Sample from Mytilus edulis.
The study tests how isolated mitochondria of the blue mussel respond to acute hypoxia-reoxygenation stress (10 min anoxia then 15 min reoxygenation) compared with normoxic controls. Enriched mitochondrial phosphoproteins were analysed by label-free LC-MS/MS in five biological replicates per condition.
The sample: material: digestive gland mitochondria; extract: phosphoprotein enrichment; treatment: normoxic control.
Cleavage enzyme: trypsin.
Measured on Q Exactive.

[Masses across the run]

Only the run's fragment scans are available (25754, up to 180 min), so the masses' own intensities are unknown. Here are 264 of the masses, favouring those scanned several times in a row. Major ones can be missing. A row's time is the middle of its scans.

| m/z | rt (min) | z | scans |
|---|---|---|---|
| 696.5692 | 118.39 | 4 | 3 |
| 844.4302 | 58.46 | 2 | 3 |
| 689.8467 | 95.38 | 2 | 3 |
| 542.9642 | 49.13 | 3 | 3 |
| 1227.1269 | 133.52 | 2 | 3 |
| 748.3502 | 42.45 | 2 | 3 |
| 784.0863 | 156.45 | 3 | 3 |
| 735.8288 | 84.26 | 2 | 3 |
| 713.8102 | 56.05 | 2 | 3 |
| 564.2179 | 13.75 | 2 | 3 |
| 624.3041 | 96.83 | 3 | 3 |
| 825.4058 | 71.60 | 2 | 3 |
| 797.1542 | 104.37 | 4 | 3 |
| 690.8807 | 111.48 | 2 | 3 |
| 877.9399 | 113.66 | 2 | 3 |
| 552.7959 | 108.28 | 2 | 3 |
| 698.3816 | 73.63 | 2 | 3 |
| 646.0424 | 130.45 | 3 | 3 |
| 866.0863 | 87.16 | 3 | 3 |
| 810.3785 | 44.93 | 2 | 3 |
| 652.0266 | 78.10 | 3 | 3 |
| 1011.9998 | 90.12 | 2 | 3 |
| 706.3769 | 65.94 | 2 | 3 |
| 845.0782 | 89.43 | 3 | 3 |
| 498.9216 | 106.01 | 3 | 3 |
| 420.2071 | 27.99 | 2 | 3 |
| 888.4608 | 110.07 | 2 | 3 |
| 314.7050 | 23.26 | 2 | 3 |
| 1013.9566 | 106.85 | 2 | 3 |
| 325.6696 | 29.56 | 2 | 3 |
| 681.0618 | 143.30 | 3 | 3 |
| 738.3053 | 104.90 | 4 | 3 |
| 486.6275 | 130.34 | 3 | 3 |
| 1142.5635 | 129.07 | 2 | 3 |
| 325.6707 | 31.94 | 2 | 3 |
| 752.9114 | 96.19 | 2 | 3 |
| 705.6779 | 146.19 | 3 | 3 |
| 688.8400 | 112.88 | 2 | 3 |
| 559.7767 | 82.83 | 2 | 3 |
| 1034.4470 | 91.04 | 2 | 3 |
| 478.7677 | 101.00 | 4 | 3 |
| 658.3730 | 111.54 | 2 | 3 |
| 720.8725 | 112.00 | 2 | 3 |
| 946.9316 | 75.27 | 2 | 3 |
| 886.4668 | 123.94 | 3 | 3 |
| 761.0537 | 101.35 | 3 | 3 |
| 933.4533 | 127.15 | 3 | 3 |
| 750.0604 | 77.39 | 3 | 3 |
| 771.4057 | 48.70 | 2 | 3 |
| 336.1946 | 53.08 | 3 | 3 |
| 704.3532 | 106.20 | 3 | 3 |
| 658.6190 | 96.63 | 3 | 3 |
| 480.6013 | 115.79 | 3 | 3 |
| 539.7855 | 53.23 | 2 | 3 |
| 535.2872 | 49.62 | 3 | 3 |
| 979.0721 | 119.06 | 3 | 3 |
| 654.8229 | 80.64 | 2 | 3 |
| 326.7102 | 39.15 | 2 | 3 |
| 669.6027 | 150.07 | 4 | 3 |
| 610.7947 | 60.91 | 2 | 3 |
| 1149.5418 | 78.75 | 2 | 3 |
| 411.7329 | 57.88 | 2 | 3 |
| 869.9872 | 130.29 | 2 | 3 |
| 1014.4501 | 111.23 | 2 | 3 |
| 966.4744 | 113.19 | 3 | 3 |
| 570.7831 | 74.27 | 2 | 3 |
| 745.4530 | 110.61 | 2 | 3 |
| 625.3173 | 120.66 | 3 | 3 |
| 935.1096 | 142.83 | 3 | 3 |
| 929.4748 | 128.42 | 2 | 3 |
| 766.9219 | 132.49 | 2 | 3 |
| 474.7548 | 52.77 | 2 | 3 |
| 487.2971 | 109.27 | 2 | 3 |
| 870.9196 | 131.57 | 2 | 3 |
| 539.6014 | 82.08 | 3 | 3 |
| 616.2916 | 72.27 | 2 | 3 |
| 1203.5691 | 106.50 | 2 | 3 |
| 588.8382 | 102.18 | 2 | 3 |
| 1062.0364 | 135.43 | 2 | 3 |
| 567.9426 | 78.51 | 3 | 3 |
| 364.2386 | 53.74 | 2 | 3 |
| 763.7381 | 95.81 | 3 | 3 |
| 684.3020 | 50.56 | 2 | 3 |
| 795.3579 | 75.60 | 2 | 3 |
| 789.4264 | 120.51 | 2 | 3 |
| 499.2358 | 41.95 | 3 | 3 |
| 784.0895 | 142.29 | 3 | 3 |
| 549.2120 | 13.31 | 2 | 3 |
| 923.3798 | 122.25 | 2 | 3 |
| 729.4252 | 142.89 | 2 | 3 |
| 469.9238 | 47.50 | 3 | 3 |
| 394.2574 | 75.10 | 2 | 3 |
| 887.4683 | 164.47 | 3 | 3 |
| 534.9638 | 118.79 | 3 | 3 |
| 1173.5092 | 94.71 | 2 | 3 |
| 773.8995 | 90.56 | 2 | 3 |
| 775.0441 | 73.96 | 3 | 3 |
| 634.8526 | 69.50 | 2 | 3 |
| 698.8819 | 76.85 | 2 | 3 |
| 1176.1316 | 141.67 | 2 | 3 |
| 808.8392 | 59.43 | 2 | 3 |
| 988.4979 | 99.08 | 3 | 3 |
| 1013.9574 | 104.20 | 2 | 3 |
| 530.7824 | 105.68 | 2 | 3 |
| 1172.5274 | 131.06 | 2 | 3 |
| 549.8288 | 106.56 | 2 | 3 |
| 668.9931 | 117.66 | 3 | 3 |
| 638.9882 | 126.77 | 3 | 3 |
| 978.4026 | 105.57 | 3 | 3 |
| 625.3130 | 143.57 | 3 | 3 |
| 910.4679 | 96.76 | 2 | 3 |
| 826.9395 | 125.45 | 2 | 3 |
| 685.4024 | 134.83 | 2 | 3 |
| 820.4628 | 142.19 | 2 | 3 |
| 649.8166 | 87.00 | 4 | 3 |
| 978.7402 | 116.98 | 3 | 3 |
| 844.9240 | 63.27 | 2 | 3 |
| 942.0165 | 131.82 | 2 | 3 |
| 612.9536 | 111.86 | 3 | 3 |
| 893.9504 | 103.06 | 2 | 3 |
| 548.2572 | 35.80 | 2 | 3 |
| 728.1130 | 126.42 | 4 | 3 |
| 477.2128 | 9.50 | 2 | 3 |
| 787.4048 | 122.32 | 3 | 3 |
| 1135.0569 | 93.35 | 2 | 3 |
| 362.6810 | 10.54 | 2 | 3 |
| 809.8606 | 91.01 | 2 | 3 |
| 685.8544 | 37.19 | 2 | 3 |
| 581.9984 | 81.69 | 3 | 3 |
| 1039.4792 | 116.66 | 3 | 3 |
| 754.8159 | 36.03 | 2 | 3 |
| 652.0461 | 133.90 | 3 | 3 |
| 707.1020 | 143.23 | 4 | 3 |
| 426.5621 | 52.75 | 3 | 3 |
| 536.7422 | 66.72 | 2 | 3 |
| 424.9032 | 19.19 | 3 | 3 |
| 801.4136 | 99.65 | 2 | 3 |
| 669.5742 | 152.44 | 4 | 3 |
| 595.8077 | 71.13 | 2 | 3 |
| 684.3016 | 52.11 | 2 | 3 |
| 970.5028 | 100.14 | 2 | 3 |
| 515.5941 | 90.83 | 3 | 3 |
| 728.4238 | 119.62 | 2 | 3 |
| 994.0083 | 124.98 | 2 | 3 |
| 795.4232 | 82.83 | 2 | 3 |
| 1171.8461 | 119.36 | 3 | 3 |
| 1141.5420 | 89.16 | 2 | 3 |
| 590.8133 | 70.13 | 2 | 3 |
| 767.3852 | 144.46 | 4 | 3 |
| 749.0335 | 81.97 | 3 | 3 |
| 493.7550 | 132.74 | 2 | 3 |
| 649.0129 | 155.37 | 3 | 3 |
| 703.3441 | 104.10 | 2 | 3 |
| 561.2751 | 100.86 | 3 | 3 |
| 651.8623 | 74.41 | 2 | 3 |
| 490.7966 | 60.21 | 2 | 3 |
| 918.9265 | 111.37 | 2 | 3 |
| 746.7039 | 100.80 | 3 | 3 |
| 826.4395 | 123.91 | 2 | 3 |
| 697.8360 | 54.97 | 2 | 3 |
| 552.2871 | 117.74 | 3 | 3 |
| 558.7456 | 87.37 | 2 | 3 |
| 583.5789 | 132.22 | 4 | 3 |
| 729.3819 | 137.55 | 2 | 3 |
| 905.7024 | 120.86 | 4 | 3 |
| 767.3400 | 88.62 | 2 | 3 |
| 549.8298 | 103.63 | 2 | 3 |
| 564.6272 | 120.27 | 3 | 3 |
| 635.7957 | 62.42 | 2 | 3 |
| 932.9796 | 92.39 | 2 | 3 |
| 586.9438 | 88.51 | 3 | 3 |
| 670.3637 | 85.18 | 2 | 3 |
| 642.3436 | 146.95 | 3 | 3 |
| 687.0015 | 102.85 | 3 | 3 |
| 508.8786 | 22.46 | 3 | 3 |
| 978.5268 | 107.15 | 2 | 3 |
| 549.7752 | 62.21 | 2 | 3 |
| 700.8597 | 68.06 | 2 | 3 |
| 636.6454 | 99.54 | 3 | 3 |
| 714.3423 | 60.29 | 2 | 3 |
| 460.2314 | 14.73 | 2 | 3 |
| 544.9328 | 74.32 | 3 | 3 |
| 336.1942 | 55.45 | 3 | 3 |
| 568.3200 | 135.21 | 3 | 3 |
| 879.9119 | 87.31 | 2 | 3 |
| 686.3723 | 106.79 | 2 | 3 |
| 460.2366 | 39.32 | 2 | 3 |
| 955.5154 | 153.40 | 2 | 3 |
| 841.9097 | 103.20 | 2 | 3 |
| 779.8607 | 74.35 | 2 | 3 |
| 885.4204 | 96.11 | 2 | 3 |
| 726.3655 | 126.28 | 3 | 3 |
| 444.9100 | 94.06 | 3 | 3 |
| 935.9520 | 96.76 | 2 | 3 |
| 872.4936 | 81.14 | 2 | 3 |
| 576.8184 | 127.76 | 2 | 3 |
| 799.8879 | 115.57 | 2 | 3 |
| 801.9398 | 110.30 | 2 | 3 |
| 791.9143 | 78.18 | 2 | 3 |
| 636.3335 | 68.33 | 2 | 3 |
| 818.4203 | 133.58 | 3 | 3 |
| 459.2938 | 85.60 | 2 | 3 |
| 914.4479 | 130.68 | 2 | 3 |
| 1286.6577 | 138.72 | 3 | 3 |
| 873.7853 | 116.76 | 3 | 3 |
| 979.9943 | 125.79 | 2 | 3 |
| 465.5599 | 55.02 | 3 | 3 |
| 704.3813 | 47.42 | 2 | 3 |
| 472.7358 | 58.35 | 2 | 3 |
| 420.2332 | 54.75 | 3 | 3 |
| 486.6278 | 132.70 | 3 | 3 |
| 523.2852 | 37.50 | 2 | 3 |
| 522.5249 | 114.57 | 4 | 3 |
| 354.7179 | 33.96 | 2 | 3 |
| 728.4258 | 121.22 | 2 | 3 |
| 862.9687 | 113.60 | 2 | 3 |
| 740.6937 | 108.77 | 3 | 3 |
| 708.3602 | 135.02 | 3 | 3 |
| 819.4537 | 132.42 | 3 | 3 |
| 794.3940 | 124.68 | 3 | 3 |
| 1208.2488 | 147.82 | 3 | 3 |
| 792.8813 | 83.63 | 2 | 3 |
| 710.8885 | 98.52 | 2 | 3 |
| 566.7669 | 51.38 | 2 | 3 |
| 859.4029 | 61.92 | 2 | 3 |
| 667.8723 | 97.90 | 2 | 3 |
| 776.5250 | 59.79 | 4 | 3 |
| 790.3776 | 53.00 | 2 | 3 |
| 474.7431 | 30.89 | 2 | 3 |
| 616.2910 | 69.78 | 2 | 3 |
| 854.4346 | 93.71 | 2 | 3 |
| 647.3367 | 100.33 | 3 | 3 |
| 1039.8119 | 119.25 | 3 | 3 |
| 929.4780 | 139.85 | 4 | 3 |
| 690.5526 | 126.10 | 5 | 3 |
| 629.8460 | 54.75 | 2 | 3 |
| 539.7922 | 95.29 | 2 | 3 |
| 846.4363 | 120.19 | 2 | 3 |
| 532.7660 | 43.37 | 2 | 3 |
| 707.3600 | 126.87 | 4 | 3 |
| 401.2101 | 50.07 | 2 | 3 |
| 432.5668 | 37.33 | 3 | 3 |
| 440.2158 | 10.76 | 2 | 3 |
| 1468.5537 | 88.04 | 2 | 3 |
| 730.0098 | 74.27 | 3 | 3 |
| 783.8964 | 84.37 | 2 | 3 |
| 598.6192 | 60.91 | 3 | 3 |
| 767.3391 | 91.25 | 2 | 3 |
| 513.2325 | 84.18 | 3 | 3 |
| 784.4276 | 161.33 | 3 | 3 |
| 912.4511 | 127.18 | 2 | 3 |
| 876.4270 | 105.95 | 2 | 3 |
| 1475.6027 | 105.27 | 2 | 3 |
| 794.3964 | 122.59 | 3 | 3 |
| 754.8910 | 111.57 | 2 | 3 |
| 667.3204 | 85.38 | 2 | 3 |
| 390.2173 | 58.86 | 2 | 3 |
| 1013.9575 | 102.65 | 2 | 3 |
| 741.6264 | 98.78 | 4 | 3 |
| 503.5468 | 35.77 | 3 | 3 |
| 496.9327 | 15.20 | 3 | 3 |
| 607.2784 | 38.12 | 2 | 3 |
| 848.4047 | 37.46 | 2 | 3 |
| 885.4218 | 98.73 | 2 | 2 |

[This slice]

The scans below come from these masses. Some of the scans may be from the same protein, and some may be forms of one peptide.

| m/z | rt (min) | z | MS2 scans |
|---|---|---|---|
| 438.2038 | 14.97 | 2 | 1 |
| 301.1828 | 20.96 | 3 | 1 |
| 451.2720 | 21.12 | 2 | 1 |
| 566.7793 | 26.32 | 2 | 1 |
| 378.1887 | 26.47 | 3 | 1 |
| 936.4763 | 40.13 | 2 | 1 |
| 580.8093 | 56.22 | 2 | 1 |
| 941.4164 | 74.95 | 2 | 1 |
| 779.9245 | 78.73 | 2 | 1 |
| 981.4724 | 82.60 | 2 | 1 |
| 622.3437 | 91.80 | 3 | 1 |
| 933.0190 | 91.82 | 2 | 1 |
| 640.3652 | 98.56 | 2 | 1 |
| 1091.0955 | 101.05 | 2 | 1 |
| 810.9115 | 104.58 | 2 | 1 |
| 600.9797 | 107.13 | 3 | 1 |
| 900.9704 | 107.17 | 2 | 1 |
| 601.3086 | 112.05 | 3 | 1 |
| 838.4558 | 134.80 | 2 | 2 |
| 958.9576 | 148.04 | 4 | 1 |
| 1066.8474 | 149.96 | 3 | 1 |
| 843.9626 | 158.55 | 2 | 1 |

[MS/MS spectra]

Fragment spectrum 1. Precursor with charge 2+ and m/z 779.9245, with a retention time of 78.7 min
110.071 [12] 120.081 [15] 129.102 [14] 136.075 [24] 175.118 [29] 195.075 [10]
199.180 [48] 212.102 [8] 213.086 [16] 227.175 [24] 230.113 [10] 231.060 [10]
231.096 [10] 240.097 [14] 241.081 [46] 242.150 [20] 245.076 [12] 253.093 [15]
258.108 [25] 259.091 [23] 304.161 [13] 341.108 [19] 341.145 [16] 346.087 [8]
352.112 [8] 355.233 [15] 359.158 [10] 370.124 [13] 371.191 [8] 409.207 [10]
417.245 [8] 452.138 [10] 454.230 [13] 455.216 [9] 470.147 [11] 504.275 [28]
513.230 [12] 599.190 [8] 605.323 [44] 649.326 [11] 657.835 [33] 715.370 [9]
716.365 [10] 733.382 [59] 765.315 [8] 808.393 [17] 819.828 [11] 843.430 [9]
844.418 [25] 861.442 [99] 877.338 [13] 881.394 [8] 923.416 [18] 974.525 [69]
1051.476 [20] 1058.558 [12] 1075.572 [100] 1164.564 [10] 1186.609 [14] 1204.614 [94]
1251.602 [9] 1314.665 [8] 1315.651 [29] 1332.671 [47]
Candidate: LLQETLQQTSLER (prob. 0.99)
Protein: Mitochondrial proton/calcium exchanger protein (MEDL_37658, A0A8S3T1Q3)
Annotated peaks:
- y1+ +R, 175.118
- y2+ +E, 304.161
- y3+ +L, 417.245
- y4+ +S, 504.275
- y5+ +T, 605.323
- y6+ +Q, 733.382
- y7+ +Q, 861.442
- y8+ +L, 974.525
- y9+ +T, 1075.572
- y10+ +E, 1204.614
- y11+ +Q, 1332.671
- b2+ +LL, 227.175
- b3+ +Q, 355.233
- y6-H2O+, 715.370
- y7-H2O+, 843.430
- y7-NH3+, 844.418
- y10-H2O+, 1186.609
- y11-H2O+, 1314.665
- y11-NH3+, 1315.651
- y11-H2O++, 657.835
- a2+, 199.180
- internal-QT-H2O, 212.102
- internal-ET-H2O, 213.086
- internal-QT, 230.113
- internal-ET, 231.096
- internal-QE-H2O, 240.097
- internal-LQ, 242.150
- internal-QE, 258.108
- internal-QET-H2O, 341.145
- internal-QET, 359.158
- internal-LQE, 371.191

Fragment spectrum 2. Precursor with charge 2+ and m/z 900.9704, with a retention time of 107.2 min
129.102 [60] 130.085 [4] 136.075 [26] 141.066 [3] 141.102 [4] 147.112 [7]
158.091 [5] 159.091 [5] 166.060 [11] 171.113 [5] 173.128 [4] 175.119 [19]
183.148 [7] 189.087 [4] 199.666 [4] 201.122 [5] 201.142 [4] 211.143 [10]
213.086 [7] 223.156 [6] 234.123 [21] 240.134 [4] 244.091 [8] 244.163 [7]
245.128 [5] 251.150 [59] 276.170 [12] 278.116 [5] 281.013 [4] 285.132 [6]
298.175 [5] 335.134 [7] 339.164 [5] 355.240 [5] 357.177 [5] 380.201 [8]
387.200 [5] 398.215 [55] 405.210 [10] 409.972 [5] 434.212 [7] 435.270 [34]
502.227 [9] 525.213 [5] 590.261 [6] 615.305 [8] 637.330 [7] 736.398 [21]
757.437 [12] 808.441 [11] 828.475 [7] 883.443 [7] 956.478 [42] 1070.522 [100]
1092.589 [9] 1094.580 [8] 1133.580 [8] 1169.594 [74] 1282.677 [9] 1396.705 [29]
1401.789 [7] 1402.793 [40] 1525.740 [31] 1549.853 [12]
Candidate: FKENLVNGYVSDFLR (prob. 0.99)
Protein: Tetraspanin (MEDL_42970, A0A8S3T9A2)
Annotated peaks:
- y1+ +R, 175.119
- y3+ +FL, 435.270
- y5+ +SD, 637.330
- y6+ +V, 736.398
- y8+ +GY, 956.478
- y9+ +N, 1070.522
- y10+ +V, 1169.594
- y11+ +L, 1282.677
- y12+ +N, 1396.705
- y13+ +E, 1525.740
- b2+ +FK, 276.170
- b3+ +E, 405.210
- y1-NH3+, 158.091
- b3-H2O+, 387.200
- b4-NH3+, 502.227
- b5-NH3+, 615.305
- internal-EN, 244.091
- internal-NGY, 335.134
- internal-ENL-H2O, 339.164
- internal-ENL, 357.177
- immonium Y, 136.075

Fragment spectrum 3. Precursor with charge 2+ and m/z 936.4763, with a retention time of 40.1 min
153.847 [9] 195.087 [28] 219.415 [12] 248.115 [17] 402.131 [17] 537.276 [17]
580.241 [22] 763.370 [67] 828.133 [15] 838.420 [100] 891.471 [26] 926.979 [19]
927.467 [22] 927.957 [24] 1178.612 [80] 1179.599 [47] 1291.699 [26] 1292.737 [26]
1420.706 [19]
Candidate: unidentified

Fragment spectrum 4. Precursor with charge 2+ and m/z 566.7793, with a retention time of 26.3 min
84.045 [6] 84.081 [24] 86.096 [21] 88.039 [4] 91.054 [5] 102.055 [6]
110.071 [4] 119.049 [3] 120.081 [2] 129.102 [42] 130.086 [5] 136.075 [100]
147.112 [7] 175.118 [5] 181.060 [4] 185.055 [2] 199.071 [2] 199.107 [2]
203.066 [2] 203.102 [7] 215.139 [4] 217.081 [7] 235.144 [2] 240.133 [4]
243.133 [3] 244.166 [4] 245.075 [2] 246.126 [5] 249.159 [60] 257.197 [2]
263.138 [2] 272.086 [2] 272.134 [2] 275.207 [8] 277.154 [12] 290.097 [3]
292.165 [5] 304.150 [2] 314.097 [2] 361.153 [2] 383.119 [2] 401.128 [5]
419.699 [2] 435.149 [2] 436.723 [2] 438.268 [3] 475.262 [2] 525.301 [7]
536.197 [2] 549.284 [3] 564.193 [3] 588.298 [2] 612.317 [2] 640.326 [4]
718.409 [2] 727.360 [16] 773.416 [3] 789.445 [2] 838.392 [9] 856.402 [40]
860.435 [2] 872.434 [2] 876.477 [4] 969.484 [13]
Candidate: YLESDSYKK (prob. 0.99)
Protein: Small ribosomal subunit protein mS40 (MEDL_67571, A0A8S3VE35)
Annotated peaks:
- y1+ +K, 147.112
- y2+ +K, 275.207
- y3+ +Y, 438.268
- y4+ +S, 525.301
- y5+ +D, 640.326
- y6+ +S, 727.360
- y7+ +E, 856.402
- y8+ +L, 969.484
- b2+ +YL, 277.154
- y1-H2O+, 129.102
- y1-NH3+, 130.086
- y2-H2O+, 257.197
- y7-H2O+, 838.392
- y7-H2O++, 419.699
- a2+, 249.159
- internal-SD-H2O, 185.055
- internal-ES-H2O, 199.071
- internal-SD, 203.066
- internal-LE-CO, 215.139
- internal-ES, 217.081
- internal-LE, 243.133
- internal-SDS-H2O, 272.086
- internal-SDS, 290.097
- internal-YK, 292.165
- immonium E-H2O, 84.045
- immonium K-NH3, 84.081
- immonium L/I, 86.096
- immonium D, 88.039
- immonium E, 102.055
- immonium Y, 136.075

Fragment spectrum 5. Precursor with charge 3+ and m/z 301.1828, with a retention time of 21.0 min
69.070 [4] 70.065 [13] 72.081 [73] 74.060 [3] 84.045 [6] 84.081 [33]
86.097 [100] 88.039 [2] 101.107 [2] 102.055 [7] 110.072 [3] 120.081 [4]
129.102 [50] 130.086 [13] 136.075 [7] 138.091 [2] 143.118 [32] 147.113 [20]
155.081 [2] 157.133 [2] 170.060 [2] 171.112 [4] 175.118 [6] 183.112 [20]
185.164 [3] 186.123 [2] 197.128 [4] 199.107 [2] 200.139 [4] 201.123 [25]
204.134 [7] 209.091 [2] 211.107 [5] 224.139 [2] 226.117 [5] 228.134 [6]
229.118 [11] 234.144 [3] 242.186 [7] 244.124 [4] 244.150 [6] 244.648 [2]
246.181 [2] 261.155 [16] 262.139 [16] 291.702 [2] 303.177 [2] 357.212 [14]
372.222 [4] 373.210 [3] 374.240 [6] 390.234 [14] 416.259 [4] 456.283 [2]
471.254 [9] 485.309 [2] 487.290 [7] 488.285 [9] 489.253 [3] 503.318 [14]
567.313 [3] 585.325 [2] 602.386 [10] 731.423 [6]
Candidate: AVEVLKDK (prob. 0.99)
Protein: Mitochondrial proton/calcium exchanger protein (MEDL_37658, A0A8S3T1Q3)
Annotated peaks:
- y1+ +K, 147.113
- y1++, 74.060
- y2+ +D, 262.139
- y3+ +K, 390.234
- y4+ +L, 503.318
- y5+ +V, 602.386
- y6+ +E, 731.423
- b2+ +AV, 171.112
- y1-H2O+, 129.102
- y1-NH3+, 130.086
- y3-H2O+, 372.222
- y3-NH3+, 373.210
- y4-H2O+, 485.309
- y6-H2O++, 357.212
- a2+, 143.118
- internal-VE-CO, 201.123
- internal-VE-H2O, 211.107
- internal-VE, 229.118
- internal-LK, 242.186
- internal-VLKD, 456.283
- immonium V, 72.081
- immonium E-H2O, 84.045
- immonium K-NH3, 84.081
- immonium L/I, 86.097
- immonium D, 88.039
- immonium K, 101.107
- immonium E, 102.055

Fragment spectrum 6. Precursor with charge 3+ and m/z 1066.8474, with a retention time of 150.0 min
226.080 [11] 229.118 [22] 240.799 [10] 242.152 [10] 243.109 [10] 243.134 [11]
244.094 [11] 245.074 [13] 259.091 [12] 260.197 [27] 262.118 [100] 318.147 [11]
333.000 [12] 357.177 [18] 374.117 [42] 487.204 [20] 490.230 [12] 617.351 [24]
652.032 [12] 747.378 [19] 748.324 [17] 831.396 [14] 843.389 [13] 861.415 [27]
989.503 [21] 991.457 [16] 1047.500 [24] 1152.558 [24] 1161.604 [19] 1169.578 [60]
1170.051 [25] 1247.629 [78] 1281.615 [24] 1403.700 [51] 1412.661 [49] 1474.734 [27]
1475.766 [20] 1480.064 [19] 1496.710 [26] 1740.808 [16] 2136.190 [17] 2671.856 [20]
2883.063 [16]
Candidate: FNIDEEILQ(deam)DLKEDVDEYKEDLEDLK (prob. 0.55) / FNIDEEILQDLKEDVDEYKEDLEDLK via the M+1 peak (prob. 0.30)
Protein: Mitochondrial proton/calcium exchanger protein (MEDL_37658, A0A8S3T1Q3)
Annotated peaks for the first candidate:
- y2+ +LK, 260.197
- y5+ +LED, 617.351
- y8+ +KED, 989.503
- y9+ +Y, 1152.558
- y10+ +E, 1281.615
- y19++, 1169.578
- b2+ +FN, 262.118
- b4+ +ID, 490.230
- b6+ +EE, 748.324
- b7+ +I, 861.415
- b23++, 1412.661
- b7-H2O+, 843.389
- internal-DEE, 374.117
- internal-IDEE, 487.204

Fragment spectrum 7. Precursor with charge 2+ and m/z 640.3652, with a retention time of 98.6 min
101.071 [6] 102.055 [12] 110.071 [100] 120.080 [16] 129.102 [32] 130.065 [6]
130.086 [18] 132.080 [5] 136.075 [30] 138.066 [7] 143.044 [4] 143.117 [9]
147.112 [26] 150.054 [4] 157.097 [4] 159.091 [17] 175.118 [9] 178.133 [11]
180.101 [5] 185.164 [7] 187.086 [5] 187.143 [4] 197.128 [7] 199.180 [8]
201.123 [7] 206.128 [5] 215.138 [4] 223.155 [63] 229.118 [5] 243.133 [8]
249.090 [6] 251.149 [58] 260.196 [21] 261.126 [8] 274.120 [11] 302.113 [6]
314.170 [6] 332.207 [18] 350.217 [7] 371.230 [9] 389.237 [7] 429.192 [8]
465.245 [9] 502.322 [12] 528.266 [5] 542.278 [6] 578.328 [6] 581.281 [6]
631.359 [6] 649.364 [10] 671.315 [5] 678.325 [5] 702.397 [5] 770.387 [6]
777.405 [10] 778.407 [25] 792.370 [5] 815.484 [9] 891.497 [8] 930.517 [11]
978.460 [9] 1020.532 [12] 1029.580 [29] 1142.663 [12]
Candidate: HLVDLAELELK (prob. 0.99)
Protein: SNX5_6_32 (MEDL_42952, A0A8S3TJB8)
Annotated peaks:
- y1+ +K, 147.112
- y2+ +L, 260.196
- y3+ +E, 389.237
- y4+ +L, 502.322
- y5+ +E, 631.359
- y6+ +A, 702.397
- y7+ +L, 815.484
- y8+ +D, 930.517
- y9+ +V, 1029.580
- y10+ +L, 1142.663
- b2+ +HL, 251.149
- b3+ +V, 350.217
- b4+ +D, 465.245
- b5+ +L, 578.328
- b6+ +A, 649.364
- b7+ +E, 778.407
- b8+ +L, 891.497
- b9+ +E, 1020.532
- y1-H2O+, 129.102
- y1-NH3+, 130.086
- y3-H2O+, 371.230
- b3-H2O+, 332.207
- a2+, 223.155
- internal-DL-CO, 201.123
- internal-EL-CO, 215.138
- internal-DL, 229.118
- internal-EL, 243.133
- internal-LAE, 314.170
- immonium E, 102.055
- immonium H, 110.071

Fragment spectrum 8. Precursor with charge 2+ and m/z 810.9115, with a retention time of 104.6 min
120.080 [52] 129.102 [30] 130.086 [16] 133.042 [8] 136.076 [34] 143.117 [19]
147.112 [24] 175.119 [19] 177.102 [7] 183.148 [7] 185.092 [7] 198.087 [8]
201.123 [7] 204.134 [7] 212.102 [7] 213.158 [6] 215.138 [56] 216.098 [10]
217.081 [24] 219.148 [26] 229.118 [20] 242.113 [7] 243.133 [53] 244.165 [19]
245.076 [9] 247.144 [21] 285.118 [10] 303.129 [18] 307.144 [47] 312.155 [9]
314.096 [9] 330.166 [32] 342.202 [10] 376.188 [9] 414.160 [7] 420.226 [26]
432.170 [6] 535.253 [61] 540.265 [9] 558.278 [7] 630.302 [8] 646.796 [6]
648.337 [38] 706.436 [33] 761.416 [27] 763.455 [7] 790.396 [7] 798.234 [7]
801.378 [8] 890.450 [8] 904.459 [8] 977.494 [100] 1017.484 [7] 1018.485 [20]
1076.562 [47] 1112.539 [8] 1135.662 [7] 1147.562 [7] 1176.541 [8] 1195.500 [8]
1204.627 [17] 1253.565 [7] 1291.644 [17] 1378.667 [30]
Candidate: LESSQVSELIDLC(cam)K (prob. 0.99)
Protein: Mitochondrial proton/calcium exchanger protein (MEDL_37658, A0A8S3T1Q3)
Annotated peaks:
- y1+ +K, 147.112
- y2+ +C(cam), 307.144
- y3+ +L, 420.226
- y4+ +D, 535.253
- y5+ +I, 648.337
- y6+ +L, 761.416
- y7+ +E, 890.450
- y8+ +S, 977.494
- y9+ +V, 1076.562
- y10+ +Q, 1204.627
- y11+ +S, 1291.644
- y12+ +S, 1378.667
- b2+ +LE, 243.133
- b3+ +S, 330.166
- y1-H2O+, 129.102
- y1-NH3+, 130.086
- b3-H2O+, 312.155
- a2+, 215.138
- internal-SQ-H2O, 198.087
- internal-ID-CO, 201.123
- internal-SQ, 216.098
- internal-ES, 217.081
- internal-ID, 229.118
- internal-SSQ-H2O, 285.118
- internal-SSQ, 303.129
- internal-LID, 342.202
- internal-ESSQ, 432.170
- immonium C(cam), 133.042

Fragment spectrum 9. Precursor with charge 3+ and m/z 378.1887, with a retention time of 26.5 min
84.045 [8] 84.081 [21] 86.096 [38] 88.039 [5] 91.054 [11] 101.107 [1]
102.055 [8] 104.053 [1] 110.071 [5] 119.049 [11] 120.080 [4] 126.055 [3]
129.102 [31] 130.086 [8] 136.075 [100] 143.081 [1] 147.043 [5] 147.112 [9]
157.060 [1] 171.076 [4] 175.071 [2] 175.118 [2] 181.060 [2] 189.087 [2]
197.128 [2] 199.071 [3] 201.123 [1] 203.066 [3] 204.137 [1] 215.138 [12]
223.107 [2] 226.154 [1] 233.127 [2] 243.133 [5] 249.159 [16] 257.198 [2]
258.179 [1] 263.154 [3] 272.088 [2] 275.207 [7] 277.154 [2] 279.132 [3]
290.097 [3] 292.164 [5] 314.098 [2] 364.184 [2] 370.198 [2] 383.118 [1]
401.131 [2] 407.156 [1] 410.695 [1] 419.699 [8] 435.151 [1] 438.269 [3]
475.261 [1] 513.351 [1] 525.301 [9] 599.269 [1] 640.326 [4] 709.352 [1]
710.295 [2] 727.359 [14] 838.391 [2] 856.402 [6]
Same neutral mass as scan 4, at another charge and at about the same time. Recurring here: that scan's b2+, y1+, y2+, y3+, y4+, y5+, y6+ and y7+.
Candidate: YLESDSYKK (prob. 0.99)
Protein: Small ribosomal subunit protein mS40 (MEDL_67571, A0A8S3VE35)
Annotated peaks:
- y1+ +K, 147.112
- y2+ +K, 275.207
- y3+ +Y, 438.269
- y4+ +S, 525.301
- y4++, 263.154
- y5+ +D, 640.326
- y6+ +S, 727.359
- y6++, 364.184
- y7+ +E, 856.402
- b2+ +YL, 277.154
- y1-H2O+, 129.102
- y1-NH3+, 130.086
- y2-H2O+, 257.198
- y2-NH3+, 258.179
- y6-H2O+, 709.352
- y7-H2O+, 838.391
- y7-H2O++, 419.699
- a2+, 249.159
- internal-SD-CO, 175.071
- internal-SD, 203.066
- internal-LE-CO, 215.138
- internal-LE, 243.133
- internal-SDS-H2O, 272.088
- internal-SDS, 290.097
- internal-YK, 292.164
- immonium E-H2O, 84.045
- immonium K-NH3, 84.081
- immonium L/I, 86.096
- immonium D, 88.039
- immonium K, 101.107
- immonium E, 102.055
- immonium Y, 136.075

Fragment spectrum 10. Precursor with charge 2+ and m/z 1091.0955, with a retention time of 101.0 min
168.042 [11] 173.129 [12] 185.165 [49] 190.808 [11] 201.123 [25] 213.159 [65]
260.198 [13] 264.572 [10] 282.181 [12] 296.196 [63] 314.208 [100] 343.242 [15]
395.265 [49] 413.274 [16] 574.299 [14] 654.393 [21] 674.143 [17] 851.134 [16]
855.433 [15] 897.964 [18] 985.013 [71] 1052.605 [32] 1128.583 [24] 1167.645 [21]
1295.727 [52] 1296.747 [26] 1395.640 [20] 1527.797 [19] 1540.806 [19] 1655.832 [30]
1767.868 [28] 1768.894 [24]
Candidate: IVTVLDEDKDGIIDASHVLK via the M+1 peak (prob. 0.90)
Protein: Mitochondrial proton/calcium exchanger protein (MEDL_37658, A0A8S3T1Q3)
Annotated peaks:
- y2+ +LK, 260.198
- y6+, 654.393
- y10+, 1052.605
- y11+ +D, 1167.645
- y12+ +K, 1295.727
- b2+ +IV, 213.159
- b3+ +T, 314.208
- b4+ +V, 413.274
- b10+, 1128.583
- b3-H2O+, 296.196
- b4-H2O+, 395.265
- a2+, 185.165
- internal-VT-CO, 173.129
- internal-VT, 201.123

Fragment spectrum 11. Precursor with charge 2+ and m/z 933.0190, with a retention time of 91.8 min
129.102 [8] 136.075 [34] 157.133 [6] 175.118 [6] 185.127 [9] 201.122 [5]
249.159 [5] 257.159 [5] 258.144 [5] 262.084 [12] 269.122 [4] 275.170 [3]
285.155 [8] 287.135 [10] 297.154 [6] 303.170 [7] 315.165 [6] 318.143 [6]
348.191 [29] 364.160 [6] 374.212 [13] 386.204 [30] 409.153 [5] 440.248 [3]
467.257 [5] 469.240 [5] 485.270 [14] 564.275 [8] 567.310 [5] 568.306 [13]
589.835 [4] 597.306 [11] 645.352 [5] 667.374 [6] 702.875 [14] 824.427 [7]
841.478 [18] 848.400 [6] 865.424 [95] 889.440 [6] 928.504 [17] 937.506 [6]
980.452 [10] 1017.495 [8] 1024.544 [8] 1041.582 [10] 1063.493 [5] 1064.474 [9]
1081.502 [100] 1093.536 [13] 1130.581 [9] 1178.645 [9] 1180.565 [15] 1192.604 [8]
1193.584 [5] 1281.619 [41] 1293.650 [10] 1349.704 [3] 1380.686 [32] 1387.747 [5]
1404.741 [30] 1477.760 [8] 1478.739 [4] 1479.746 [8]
Candidate: ALYLPEHLSPVEQLQK (prob. 0.90)
Protein: Mitochondrial proton/calcium exchanger protein (MEDL_37658, A0A8S3T1Q3)
Annotated peaks:
- y2+ +QK, 275.170
- y5+ +EQL, 645.352
- y7+ +PV, 841.478
- y8+ +S, 928.504
- y9+ +L, 1041.582
- y10+ +H, 1178.645
- y12+ +PE, 1404.741
- y12++, 702.875
- b2+ +AL, 185.127
- b3+ +Y, 348.191
- b7+, 824.427
- b8+ +L, 937.506
- b9+ +S, 1024.544
- b12+ +PVE, 1349.704
- b13+ +Q, 1477.760
- y1-H2O+, 129.102
- y2-H2O+, 257.159
- y2-NH3+, 258.144
- a2+, 157.133
- internal-PEH, 364.160
- internal-PEHLS, 564.275
- internal-PVEQL, 567.310
- immonium Y, 136.075
Looks chimeric with: VTNAVVTVPAYFNDAQR/2 at m/z 932.98, with y1+ 175.118, b2+ 201.122, b3+ 315.165, y3+ 374.212, b4+ 386.204, b5+ 485.270, y9+ 1081.502, y10+ 1180.565, y11+ 1281.619, y12+ 1380.686, y13+ 1479.746

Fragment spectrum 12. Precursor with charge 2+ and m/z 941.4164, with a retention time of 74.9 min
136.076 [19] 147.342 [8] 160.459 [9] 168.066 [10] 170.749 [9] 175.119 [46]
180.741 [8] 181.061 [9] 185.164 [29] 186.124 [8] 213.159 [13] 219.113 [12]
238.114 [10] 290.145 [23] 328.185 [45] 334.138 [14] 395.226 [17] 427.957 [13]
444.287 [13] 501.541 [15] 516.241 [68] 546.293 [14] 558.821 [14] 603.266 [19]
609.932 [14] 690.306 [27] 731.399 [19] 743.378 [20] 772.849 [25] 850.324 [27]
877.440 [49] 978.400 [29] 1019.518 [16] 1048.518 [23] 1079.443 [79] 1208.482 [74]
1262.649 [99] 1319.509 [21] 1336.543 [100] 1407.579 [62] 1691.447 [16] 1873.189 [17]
Candidate: VIDFAQETQC(cam)SSPEDR (prob. 0.99)
Protein: Innexin (inx, A0A8S3PRI5)
Annotated peaks:
- y1+ +R, 175.119
- y2+ +D, 290.145
- y4+ +PE, 516.241
- y5+ +S, 603.266
- y6+ +S, 690.306
- y8+ +QC(cam), 978.400
- y9+ +T, 1079.443
- y10+ +E, 1208.482
- y11+ +Q, 1336.543
- y12+ +A, 1407.579
- b2+ +VI, 213.159
- b3+ +D, 328.185
- b5+ +FA, 546.293
- y11-NH3+, 1319.509
- a2+, 185.164
- internal-FA, 219.113
- internal-DFA, 334.138

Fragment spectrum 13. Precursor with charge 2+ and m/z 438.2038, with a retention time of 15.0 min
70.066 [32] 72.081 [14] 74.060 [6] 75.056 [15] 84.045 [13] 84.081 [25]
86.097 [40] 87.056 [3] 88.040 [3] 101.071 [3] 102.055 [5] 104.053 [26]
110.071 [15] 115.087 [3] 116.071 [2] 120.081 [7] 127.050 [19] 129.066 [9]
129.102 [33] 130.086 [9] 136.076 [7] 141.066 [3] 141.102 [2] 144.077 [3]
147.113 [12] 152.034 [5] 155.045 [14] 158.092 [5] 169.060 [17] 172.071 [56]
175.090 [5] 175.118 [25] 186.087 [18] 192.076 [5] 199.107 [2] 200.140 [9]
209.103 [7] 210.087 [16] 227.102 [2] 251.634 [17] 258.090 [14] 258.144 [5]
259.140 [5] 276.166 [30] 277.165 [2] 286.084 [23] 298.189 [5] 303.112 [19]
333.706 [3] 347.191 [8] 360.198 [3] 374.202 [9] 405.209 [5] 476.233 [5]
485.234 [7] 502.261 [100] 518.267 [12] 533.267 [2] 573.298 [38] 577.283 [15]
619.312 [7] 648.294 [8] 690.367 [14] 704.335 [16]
Candidate: GNMAPETR (prob. 0.99)
Protein: Small ribosomal subunit protein mS40 (MEDL_67571, A0A8S3VE35)
Annotated peaks:
- y1+ +R, 175.118
- y2+ +T, 276.166
- y3+ +E, 405.209
- y4+ +P, 502.261
- y4++, 251.634
- y5+ +A, 573.298
- y6+ +M, 704.335
- b2+ +GN, 172.071
- b3+ +M, 303.112
- y1-NH3+, 158.092
- y2-NH3+, 259.140
- y4-NH3+, 485.234
- b2-NH3+, 155.045
- b3-NH3+, 286.084
- a2+, 144.077
- internal-PE-CO, 199.107
- internal-PE, 227.102
- immonium P, 70.066
- immonium T, 74.060
- immonium E-H2O, 84.045
- immonium N, 87.056
- immonium E, 102.055
- immonium M, 104.053

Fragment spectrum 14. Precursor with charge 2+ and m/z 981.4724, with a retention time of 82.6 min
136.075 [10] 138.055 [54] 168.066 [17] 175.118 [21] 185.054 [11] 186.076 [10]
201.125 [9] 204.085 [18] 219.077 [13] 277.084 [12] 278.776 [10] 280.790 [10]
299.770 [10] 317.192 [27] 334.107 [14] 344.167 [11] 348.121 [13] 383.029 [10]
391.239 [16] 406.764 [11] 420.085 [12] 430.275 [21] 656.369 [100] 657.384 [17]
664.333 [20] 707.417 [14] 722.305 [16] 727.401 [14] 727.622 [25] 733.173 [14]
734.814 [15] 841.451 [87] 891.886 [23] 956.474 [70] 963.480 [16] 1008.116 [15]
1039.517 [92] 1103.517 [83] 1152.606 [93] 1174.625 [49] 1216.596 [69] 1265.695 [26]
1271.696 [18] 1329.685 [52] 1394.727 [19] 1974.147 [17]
Candidate: VAM(ox)EGELLM(ox)DNAPEIAAR (prob. 0.99)
Protein: Mitochondrial proton/calcium exchanger protein (MEDL_37658, A0A8S3T1Q3)
Annotated peaks:
- y1+ +R, 175.118
- y3+ +AA, 317.192
- y4+ +I, 430.275
- y6+ +PE, 656.369
- y7+ +A, 727.401
- y8+ +N, 841.451
- y9+ +D, 956.474
- y10+ +M(ox), 1103.517
- y11+ +L, 1216.596
- y12+ +L, 1329.685
- y10-CH4SO+, 1039.517
- y13-CH4SO+, 1394.727
- internal-AM(ox), 219.077
- internal-M(ox)E, 277.084
- internal-M(ox)EG, 334.107
- internal-AM(ox)E, 348.121

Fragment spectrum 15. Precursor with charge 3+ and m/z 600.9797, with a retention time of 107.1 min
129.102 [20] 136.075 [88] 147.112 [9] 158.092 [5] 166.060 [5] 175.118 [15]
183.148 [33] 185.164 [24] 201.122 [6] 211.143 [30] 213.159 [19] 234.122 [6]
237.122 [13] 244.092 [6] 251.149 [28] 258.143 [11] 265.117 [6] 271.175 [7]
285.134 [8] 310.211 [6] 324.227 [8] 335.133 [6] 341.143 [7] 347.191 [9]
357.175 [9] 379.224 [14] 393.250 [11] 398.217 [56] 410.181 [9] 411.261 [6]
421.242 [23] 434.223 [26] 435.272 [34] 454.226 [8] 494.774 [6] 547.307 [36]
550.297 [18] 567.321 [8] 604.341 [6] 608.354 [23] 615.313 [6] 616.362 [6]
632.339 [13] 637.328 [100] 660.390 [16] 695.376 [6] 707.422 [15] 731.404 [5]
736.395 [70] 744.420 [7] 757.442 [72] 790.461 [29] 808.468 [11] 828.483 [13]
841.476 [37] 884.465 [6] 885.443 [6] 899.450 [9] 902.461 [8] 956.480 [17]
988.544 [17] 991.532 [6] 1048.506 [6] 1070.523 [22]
The same neutral mass as scan 2, in a different charge state and at about the same time. Recurring here: that scan's y1+, y3+, y5+, y6+, y8+ and y9+.
Candidate: FKENLVNGYVSDFLR (prob. 0.99)
Protein: Tetraspanin (MEDL_42970, A0A8S3T9A2)
Annotated peaks:
- y1+ +R, 175.118
- y3+ +FL, 435.272
- y4+ +D, 550.297
- y5+ +S, 637.328
- y6+ +V, 736.395
- y7+ +Y, 899.450
- y8+ +G, 956.480
- y9+ +N, 1070.523
- b5+, 632.339
- b6+ +V, 731.404
- y1-NH3+, 158.092
- y2-NH3+, 271.175
- b5-NH3+, 615.313
- b8-H2O+, 884.465
- b8-NH3+, 885.443
- b9-NH3+, 1048.506
- a5+, 604.341
- internal-NGY, 335.133
- internal-ENL, 357.175
- immonium Y, 136.075
Looks chimeric with: IHFPLVTYAPIISAEK/3 at m/z 600.34, with y1+ 147.112, b2+ 251.149, y3+ 347.191, b3+ 398.217, y4+ 434.223, y5+ 547.307, b5+ 608.354, y6+ 660.390, b6+ 707.422, y7+ 757.442, b7+ 808.468, y8+ 828.483

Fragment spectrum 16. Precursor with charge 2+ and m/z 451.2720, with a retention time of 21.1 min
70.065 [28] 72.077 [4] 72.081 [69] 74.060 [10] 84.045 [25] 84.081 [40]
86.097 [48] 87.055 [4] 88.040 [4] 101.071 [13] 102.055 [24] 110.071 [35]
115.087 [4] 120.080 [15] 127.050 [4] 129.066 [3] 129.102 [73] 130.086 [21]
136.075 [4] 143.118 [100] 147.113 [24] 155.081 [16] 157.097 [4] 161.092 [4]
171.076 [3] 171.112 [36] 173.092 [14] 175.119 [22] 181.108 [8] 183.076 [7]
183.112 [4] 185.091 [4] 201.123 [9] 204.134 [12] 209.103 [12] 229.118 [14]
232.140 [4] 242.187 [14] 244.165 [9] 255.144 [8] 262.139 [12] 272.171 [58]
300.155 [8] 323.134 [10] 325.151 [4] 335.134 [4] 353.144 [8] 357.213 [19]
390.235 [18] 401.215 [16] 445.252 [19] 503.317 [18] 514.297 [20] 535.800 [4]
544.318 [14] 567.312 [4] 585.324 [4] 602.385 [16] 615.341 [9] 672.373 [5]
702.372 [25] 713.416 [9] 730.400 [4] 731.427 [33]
The same neutral mass as scan 5, in a different charge state and at about the same time. Shared peaks include scan 5's b2+, y1+, y2+, y3+, y4+, y5+ and y6+.
Candidate: AVEVLKDK (prob. 0.99)
Protein: Mitochondrial proton/calcium exchanger protein (MEDL_37658, A0A8S3T1Q3)
Annotated peaks:
- y1+ +K, 147.113
- y2+ +D, 262.139
- y3+ +K, 390.235
- y4+ +L, 503.317
- y5+ +V, 602.385
- y6+ +E, 731.427
- b2+ +AV, 171.112
- b3+ +E, 300.155
- y1-H2O+, 129.102
- y1-NH3+, 130.086
- y6-H2O+, 713.416
- y6-H2O++, 357.213
- a2+, 143.118
- immonium V, 72.081
- immonium E-H2O, 84.045
- immonium K-NH3, 84.081
- immonium L/I, 86.097
- immonium D, 88.040
- immonium E, 102.055

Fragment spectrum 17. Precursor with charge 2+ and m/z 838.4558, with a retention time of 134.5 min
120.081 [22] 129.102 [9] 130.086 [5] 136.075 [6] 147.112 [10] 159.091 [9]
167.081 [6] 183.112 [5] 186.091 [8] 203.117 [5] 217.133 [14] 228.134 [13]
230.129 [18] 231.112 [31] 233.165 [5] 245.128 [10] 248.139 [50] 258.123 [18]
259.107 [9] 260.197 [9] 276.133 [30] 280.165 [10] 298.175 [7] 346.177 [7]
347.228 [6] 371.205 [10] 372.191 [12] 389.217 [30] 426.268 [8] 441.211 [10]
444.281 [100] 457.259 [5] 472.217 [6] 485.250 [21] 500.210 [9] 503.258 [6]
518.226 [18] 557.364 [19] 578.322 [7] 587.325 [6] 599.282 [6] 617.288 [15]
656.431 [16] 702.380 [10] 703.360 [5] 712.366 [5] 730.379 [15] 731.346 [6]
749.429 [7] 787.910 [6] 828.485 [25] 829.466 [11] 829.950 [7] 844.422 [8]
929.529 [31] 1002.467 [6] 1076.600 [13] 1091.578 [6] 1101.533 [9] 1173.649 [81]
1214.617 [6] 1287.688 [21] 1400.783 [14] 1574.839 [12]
Candidate: QFLNPFTGDVLPSLK (prob. 0.99)
Protein: Small ribosomal subunit protein mS40 (MEDL_67571, A0A8S3VE35)
Annotated peaks:
- y1+ +K, 147.112
- y2+ +L, 260.197
- y3+ +S, 347.228
- y4+ +P, 444.281
- y5+ +L, 557.364
- y6+ +V, 656.431
- y8+ +GD, 828.485
- y9+ +T, 929.529
- y10+ +F, 1076.600
- y11+ +P, 1173.649
- y11++, 587.325
- y12+ +N, 1287.688
- y13+ +L, 1400.783
- b2+ +QF, 276.133
- b3+ +L, 389.217
- b4+ +N, 503.258
- y1-H2O+, 129.102
- y1-NH3+, 130.086
- y4-H2O+, 426.268
- y11-H2O++, 578.322
- b2-H2O+, 258.123
- b2-NH3+, 259.107
- b3-H2O+, 371.205
- b3-NH3+, 372.191
- b4-H2O+, 485.250
- b9-H2O+, 1002.467
- b10-H2O+, 1101.533
- b11-H2O+, 1214.617
- a2+, 248.139
- prec-NH3++, 829.950
- internal-PF-CO, 217.133
- internal-LN, 228.134
- internal-PF, 245.128
- internal-LPS-H2O, 280.165
- internal-LPS, 298.175
- internal-PFT, 346.177
- internal-PFTGD, 518.226
- internal-PFTGDV, 617.288
- immonium F, 120.081

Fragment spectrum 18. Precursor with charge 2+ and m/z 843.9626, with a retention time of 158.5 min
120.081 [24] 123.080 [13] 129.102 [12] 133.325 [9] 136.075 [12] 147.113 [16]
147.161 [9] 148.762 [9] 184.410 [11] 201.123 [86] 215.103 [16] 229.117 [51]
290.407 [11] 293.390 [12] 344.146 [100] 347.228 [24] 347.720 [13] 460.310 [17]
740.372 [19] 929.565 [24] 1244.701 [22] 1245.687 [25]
Candidate: DLDVDSIVEQLLSIK (prob. 0.99)
Protein: Serine/threonine-protein phosphatase (MEDL_66696, A0A8S3VF21)
Annotated peaks:
- y1+ +K, 147.113
- y3+ +SI, 347.228
- y4+ +L, 460.310
- y8+, 929.565
- y11+ +DSI, 1244.701
- b2+ +DL, 229.117
- b3+ +D, 344.146
- y1-H2O+, 129.102
- a2+, 201.123
- internal-DV, 215.103

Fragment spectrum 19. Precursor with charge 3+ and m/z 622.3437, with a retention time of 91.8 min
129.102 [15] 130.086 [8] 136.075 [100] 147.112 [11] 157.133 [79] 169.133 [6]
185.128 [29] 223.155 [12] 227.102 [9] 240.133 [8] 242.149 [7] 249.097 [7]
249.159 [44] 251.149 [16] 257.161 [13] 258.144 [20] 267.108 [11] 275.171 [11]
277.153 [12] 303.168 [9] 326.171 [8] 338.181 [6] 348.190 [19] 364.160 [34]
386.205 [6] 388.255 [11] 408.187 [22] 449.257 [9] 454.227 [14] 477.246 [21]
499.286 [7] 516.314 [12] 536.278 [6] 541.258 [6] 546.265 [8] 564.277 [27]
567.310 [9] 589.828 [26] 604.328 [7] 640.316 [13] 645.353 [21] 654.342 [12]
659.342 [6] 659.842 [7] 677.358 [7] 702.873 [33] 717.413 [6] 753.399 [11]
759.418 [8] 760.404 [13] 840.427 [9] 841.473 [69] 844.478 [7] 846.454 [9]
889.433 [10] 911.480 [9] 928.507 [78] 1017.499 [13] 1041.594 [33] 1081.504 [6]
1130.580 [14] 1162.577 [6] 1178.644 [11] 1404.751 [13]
The same neutral mass as scan 11, at another charge and at about the same time. Recurring here: scan 11's y2+, y5+, y7+, y8+, y9+, y10+, y12+ and y12++.
Candidate: ALYLPEHLSPVEQLQK (prob. 0.99)
Protein: Mitochondrial proton/calcium exchanger protein (MEDL_37658, A0A8S3T1Q3)
Annotated peaks:
- y1+ +K, 147.112
- y2+ +Q, 275.171
- y3+ +L, 388.255
- y4+ +Q, 516.314
- y5+ +E, 645.353
- y7+ +PV, 841.473
- y8+ +S, 928.507
- y9+ +L, 1041.594
- y10+ +H, 1178.644
- y10++, 589.828
- y11++ +E, 654.342
- y12+ +P, 1404.751
- y12++, 702.873
- y13++ +L, 759.418
- b2+ +AL, 185.128
- b3+ +Y, 348.190
- y1-H2O+, 129.102
- y1-NH3+, 130.086
- y2-H2O+, 257.161
- y2-NH3+, 258.144
- y4-NH3+, 499.286
- y8-NH3+, 911.480
- a2+, 157.133
- internal-HL-CO, 223.155
- internal-PE, 227.102
- internal-QL, 242.149
- internal-EH-H2O, 249.097
- internal-LY-CO, 249.159
- internal-HL, 251.149
- internal-EH, 267.108
- internal-LY, 277.153
- internal-PVE, 326.171
- internal-HLS, 338.181
- internal-PEH, 364.160
- internal-PVEQ, 454.227
- internal-LPEH, 477.246
- internal-PEHLS, 564.277
- internal-PVEQL, 567.310
- immonium Y, 136.075

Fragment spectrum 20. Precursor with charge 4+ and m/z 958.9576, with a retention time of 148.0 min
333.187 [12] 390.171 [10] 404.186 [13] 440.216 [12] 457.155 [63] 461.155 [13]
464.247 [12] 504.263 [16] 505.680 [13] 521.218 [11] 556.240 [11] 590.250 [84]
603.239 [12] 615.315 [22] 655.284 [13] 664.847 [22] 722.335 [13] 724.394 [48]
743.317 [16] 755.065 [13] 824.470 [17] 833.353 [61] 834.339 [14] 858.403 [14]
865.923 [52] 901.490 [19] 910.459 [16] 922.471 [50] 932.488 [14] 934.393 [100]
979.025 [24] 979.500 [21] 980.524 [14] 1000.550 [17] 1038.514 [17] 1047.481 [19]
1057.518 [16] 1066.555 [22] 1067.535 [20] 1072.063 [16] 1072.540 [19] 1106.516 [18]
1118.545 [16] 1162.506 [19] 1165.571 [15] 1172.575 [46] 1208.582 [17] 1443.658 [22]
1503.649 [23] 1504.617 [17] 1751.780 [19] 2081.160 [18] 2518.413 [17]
Candidate: LERPLDVPDHGLIC(cam)DLLWADPDEDITGWGENDR via the M+1 peak (prob. 0.90)
Protein: Serine/threonine-protein phosphatase (MEDL_66696, A0A8S3VF21)
Annotated peaks:
- y3+ +NDR, 404.186
- y5+ +GE, 590.250
- y7+ +GW, 833.353
- y8+ +T, 934.393
- y9+ +I, 1047.481
- y10+ +D, 1162.506
- y13+ +PDE, 1503.649
- b6+, 724.394
- b11++, 615.315
- b15++, 865.923
- b16++ +L, 922.471
- b17++ +L, 979.025
- b18++ +W, 1072.063
- y13-H2O++, 743.317
- internal-DPDE, 457.155

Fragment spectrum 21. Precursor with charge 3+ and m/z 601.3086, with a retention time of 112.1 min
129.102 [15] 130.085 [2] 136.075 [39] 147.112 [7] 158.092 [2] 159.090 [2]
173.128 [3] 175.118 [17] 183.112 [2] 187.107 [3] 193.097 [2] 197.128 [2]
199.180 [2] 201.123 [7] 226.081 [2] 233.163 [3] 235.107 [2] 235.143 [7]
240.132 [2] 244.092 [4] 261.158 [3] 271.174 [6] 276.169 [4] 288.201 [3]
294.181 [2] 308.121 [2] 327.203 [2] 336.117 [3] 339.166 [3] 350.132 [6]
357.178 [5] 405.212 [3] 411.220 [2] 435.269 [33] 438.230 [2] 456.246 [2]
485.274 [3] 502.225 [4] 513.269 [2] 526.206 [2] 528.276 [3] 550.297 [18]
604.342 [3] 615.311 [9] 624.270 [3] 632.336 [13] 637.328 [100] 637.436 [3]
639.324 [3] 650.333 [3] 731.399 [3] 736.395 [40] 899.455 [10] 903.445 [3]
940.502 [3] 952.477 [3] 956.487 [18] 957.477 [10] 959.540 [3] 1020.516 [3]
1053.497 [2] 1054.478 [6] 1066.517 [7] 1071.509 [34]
Compared with scan 2, this peptide measures about 0.98 Da heavier. The peaks in common include that scan's b2+, b3+, y1+, y3+, y5+, y6+ and y8+. Shifted by that mass: scan 2's y9+ to 1071.509.
Candidate: FKENLVN(deam)GYVSDFLR (prob. 0.95)
Protein: Tetraspanin (MEDL_42970, A0A8S3T9A2)
Annotated peaks:
- y1+ +R, 175.118
- y2+ +L, 288.201
- y3+ +F, 435.269
- y4+ +D, 550.297
- y5+ +S, 637.328
- y6+ +V, 736.395
- y7+ +Y, 899.455
- y8+ +G, 956.487
- y9+ +N(deam), 1071.509
- b2+ +FK, 276.169
- b3+ +E, 405.212
- b5+ +NL, 632.336
- b6+ +V, 731.399
- b8+ +N(deam)G, 903.445
- b9+ +Y, 1066.517
- y1-NH3+, 158.092
- y2-NH3+, 271.174
- y9-H2O+, 1053.497
- y9-NH3+, 1054.478
- b4-NH3+, 502.225
- b5-NH3+, 615.311
- a5+, 604.342
- internal-VS, 187.107
- internal-EN-H2O, 226.081
- internal-FL-CO, 233.163
- internal-EN, 244.092
- internal-FL, 261.158
- internal-NLV, 327.203
- internal-N(deam)GY, 336.117
- internal-ENL-H2O, 339.166
- internal-SDF, 350.132
- internal-ENL, 357.178
- internal-ENLV, 456.246
- immonium Y, 136.075

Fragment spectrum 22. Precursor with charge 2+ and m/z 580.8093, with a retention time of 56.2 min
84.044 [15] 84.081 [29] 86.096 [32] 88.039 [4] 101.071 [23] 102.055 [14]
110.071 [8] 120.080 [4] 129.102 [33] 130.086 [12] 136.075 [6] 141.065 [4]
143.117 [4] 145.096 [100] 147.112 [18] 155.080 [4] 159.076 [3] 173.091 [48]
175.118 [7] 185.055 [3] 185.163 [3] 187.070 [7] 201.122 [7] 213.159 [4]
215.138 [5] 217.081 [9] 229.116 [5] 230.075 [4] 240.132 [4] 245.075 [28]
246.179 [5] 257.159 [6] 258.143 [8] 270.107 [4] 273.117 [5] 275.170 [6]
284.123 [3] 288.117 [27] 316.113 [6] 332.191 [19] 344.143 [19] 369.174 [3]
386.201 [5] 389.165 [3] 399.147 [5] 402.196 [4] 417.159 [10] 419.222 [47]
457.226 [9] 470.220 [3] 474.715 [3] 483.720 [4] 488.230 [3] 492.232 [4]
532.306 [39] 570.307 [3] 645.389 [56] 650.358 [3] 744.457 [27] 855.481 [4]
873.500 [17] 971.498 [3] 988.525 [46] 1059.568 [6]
Candidate: TADEVLLSGQK (prob. 0.99)
Protein: SNX5_6_32 (MEDL_42952, A0A8S3TJB8)
Annotated peaks:
- y1+ +K, 147.112
- y2+ +Q, 275.170
- y3+ +G, 332.191
- y4+ +S, 419.222
- y5+ +L, 532.306
- y6+ +L, 645.389
- y7+ +V, 744.457
- y8+ +E, 873.500
- y9+ +D, 988.525
- y10+ +A, 1059.568
- b2+ +TA, 173.091
- b3+ +D, 288.117
- b4+ +E, 417.159
- y1-H2O+, 129.102
- y1-NH3+, 130.086
- y2-H2O+, 257.159
- y2-NH3+, 258.143
- y4-NH3+, 402.196
- y8-H2O+, 855.481
- y9-NH3+, 971.498
- b2-H2O+, 155.080
- b3-H2O+, 270.107
- b4-H2O+, 399.147
- a2+, 145.096
- a4+, 389.165
- internal-AD-CO, 159.076
- internal-VL-CO, 185.163
- internal-AD, 187.070
- internal-LS, 201.122
- internal-VL, 213.159
- internal-DE-CO, 217.081
- internal-EV, 229.116
- internal-DE, 245.075
- internal-SGQ, 273.117
- internal-ADE, 316.113
- internal-DEV, 344.143
- internal-LSGQ, 386.201
- internal-DEVL, 457.226
- immonium E-H2O, 84.044
- immonium K-NH3, 84.081
- immonium L/I, 86.096
- immonium D, 88.039
- immonium Q, 101.071
- immonium E, 102.055

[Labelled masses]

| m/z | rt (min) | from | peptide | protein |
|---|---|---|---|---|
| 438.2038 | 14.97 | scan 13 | GNMAPETR | Small ribosomal subunit protein mS40 (A0A8S3VE35) |
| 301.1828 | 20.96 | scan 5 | AVEVLKDK | Mitochondrial proton/calcium exchanger protein (A0A8S3T1Q3) |
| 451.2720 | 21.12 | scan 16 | AVEVLKDK | Mitochondrial proton/calcium exchanger protein (A0A8S3T1Q3) |
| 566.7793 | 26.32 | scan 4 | YLESDSYKK | Small ribosomal subunit protein mS40 (A0A8S3VE35) |
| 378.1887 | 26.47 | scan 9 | YLESDSYKK | Small ribosomal subunit protein mS40 (A0A8S3VE35) |
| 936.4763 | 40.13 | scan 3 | unknown | - |
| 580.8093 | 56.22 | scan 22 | TADEVLLSGQK | SNX5_6_32 (A0A8S3TJB8) |
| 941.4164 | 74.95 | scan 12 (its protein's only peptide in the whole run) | VIDFAQETQC(cam)SSPEDR | inx (rests on one peptide) |
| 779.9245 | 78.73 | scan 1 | LLQETLQQTSLER | Mitochondrial proton/calcium exchanger protein (A0A8S3T1Q3) |
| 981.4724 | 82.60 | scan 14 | VAM(ox)EGELLM(ox)DNAPEIAAR | Mitochondrial proton/calcium exchanger protein (A0A8S3T1Q3) |
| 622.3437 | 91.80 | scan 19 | ALYLPEHLSPVEQLQK | Mitochondrial proton/calcium exchanger protein (A0A8S3T1Q3) |
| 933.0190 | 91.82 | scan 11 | ALYLPEHLSPVEQLQK | Mitochondrial proton/calcium exchanger protein (A0A8S3T1Q3) |
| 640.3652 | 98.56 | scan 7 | HLVDLAELELK | SNX5_6_32 (A0A8S3TJB8) |
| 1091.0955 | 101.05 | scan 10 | IVTVLDEDKDGIIDASHVLK via the M+1 peak | Mitochondrial proton/calcium exchanger protein (A0A8S3T1Q3) |
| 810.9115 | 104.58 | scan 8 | LESSQVSELIDLC(cam)K | Mitochondrial proton/calcium exchanger protein (A0A8S3T1Q3) |
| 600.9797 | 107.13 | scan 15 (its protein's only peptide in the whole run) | FKENLVNGYVSDFLR | Tetraspanin (A0A8S3T9A2) (rests on one peptide) |
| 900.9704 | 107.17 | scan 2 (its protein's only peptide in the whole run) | FKENLVNGYVSDFLR | Tetraspanin (A0A8S3T9A2) (rests on one peptide) |
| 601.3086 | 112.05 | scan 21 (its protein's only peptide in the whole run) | FKENLVN(deam)GYVSDFLR | Tetraspanin (A0A8S3T9A2) (rests on one peptide) |
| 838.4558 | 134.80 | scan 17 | QFLNPFTGDVLPSLK | Small ribosomal subunit protein mS40 (A0A8S3VE35) |
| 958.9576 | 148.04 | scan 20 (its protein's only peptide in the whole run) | LERPLDVPDHGLIC(cam)DLLWADPDEDITGWGENDR via the M+1 peak | Serine/threonine-protein phosphatase (A0A8S3VF21) (rests on one peptide) |
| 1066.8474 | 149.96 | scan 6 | FNIDEEILQ(deam)DLKEDVDEYKEDLEDLK (uncertain) | Mitochondrial proton/calcium exchanger protein (A0A8S3T1Q3) |
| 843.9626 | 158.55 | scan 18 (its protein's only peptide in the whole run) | DLDVDSIVEQLLSIK | Serine/threonine-protein phosphatase (A0A8S3VF21) (rests on one peptide) |

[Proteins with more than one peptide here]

- Scans 1, 5, 6, 8, 10, 11, 14, 16 and 19: 7 peptides of Mitochondrial proton/calcium exchanger protein (MEDL_37658, A0A8S3T1Q3). These scans cover residues 112-119, 226-238, 384-399, 473-490, 525-550, 658-677 and 689-702 of its 744 residues.
- Scans 4, 9, 13 and 17: 3 peptides of Small ribosomal subunit protein mS40 (MEDL_67571, A0A8S3VE35). These scans cover residues 77-85, 102-109 and 144-158 of its 189 residues.
- Scans 7 and 22: 2 peptides of SNX5_6_32 (MEDL_42952, A0A8S3TJB8). These scans cover residues 462-472 and 644-654 of its 674 residues.
- Scans 18 and 20: 2 peptides of Serine/threonine-protein phosphatase (MEDL_66696, A0A8S3VF21). These scans cover residues 5-19 and 187-219 of its 307 residues.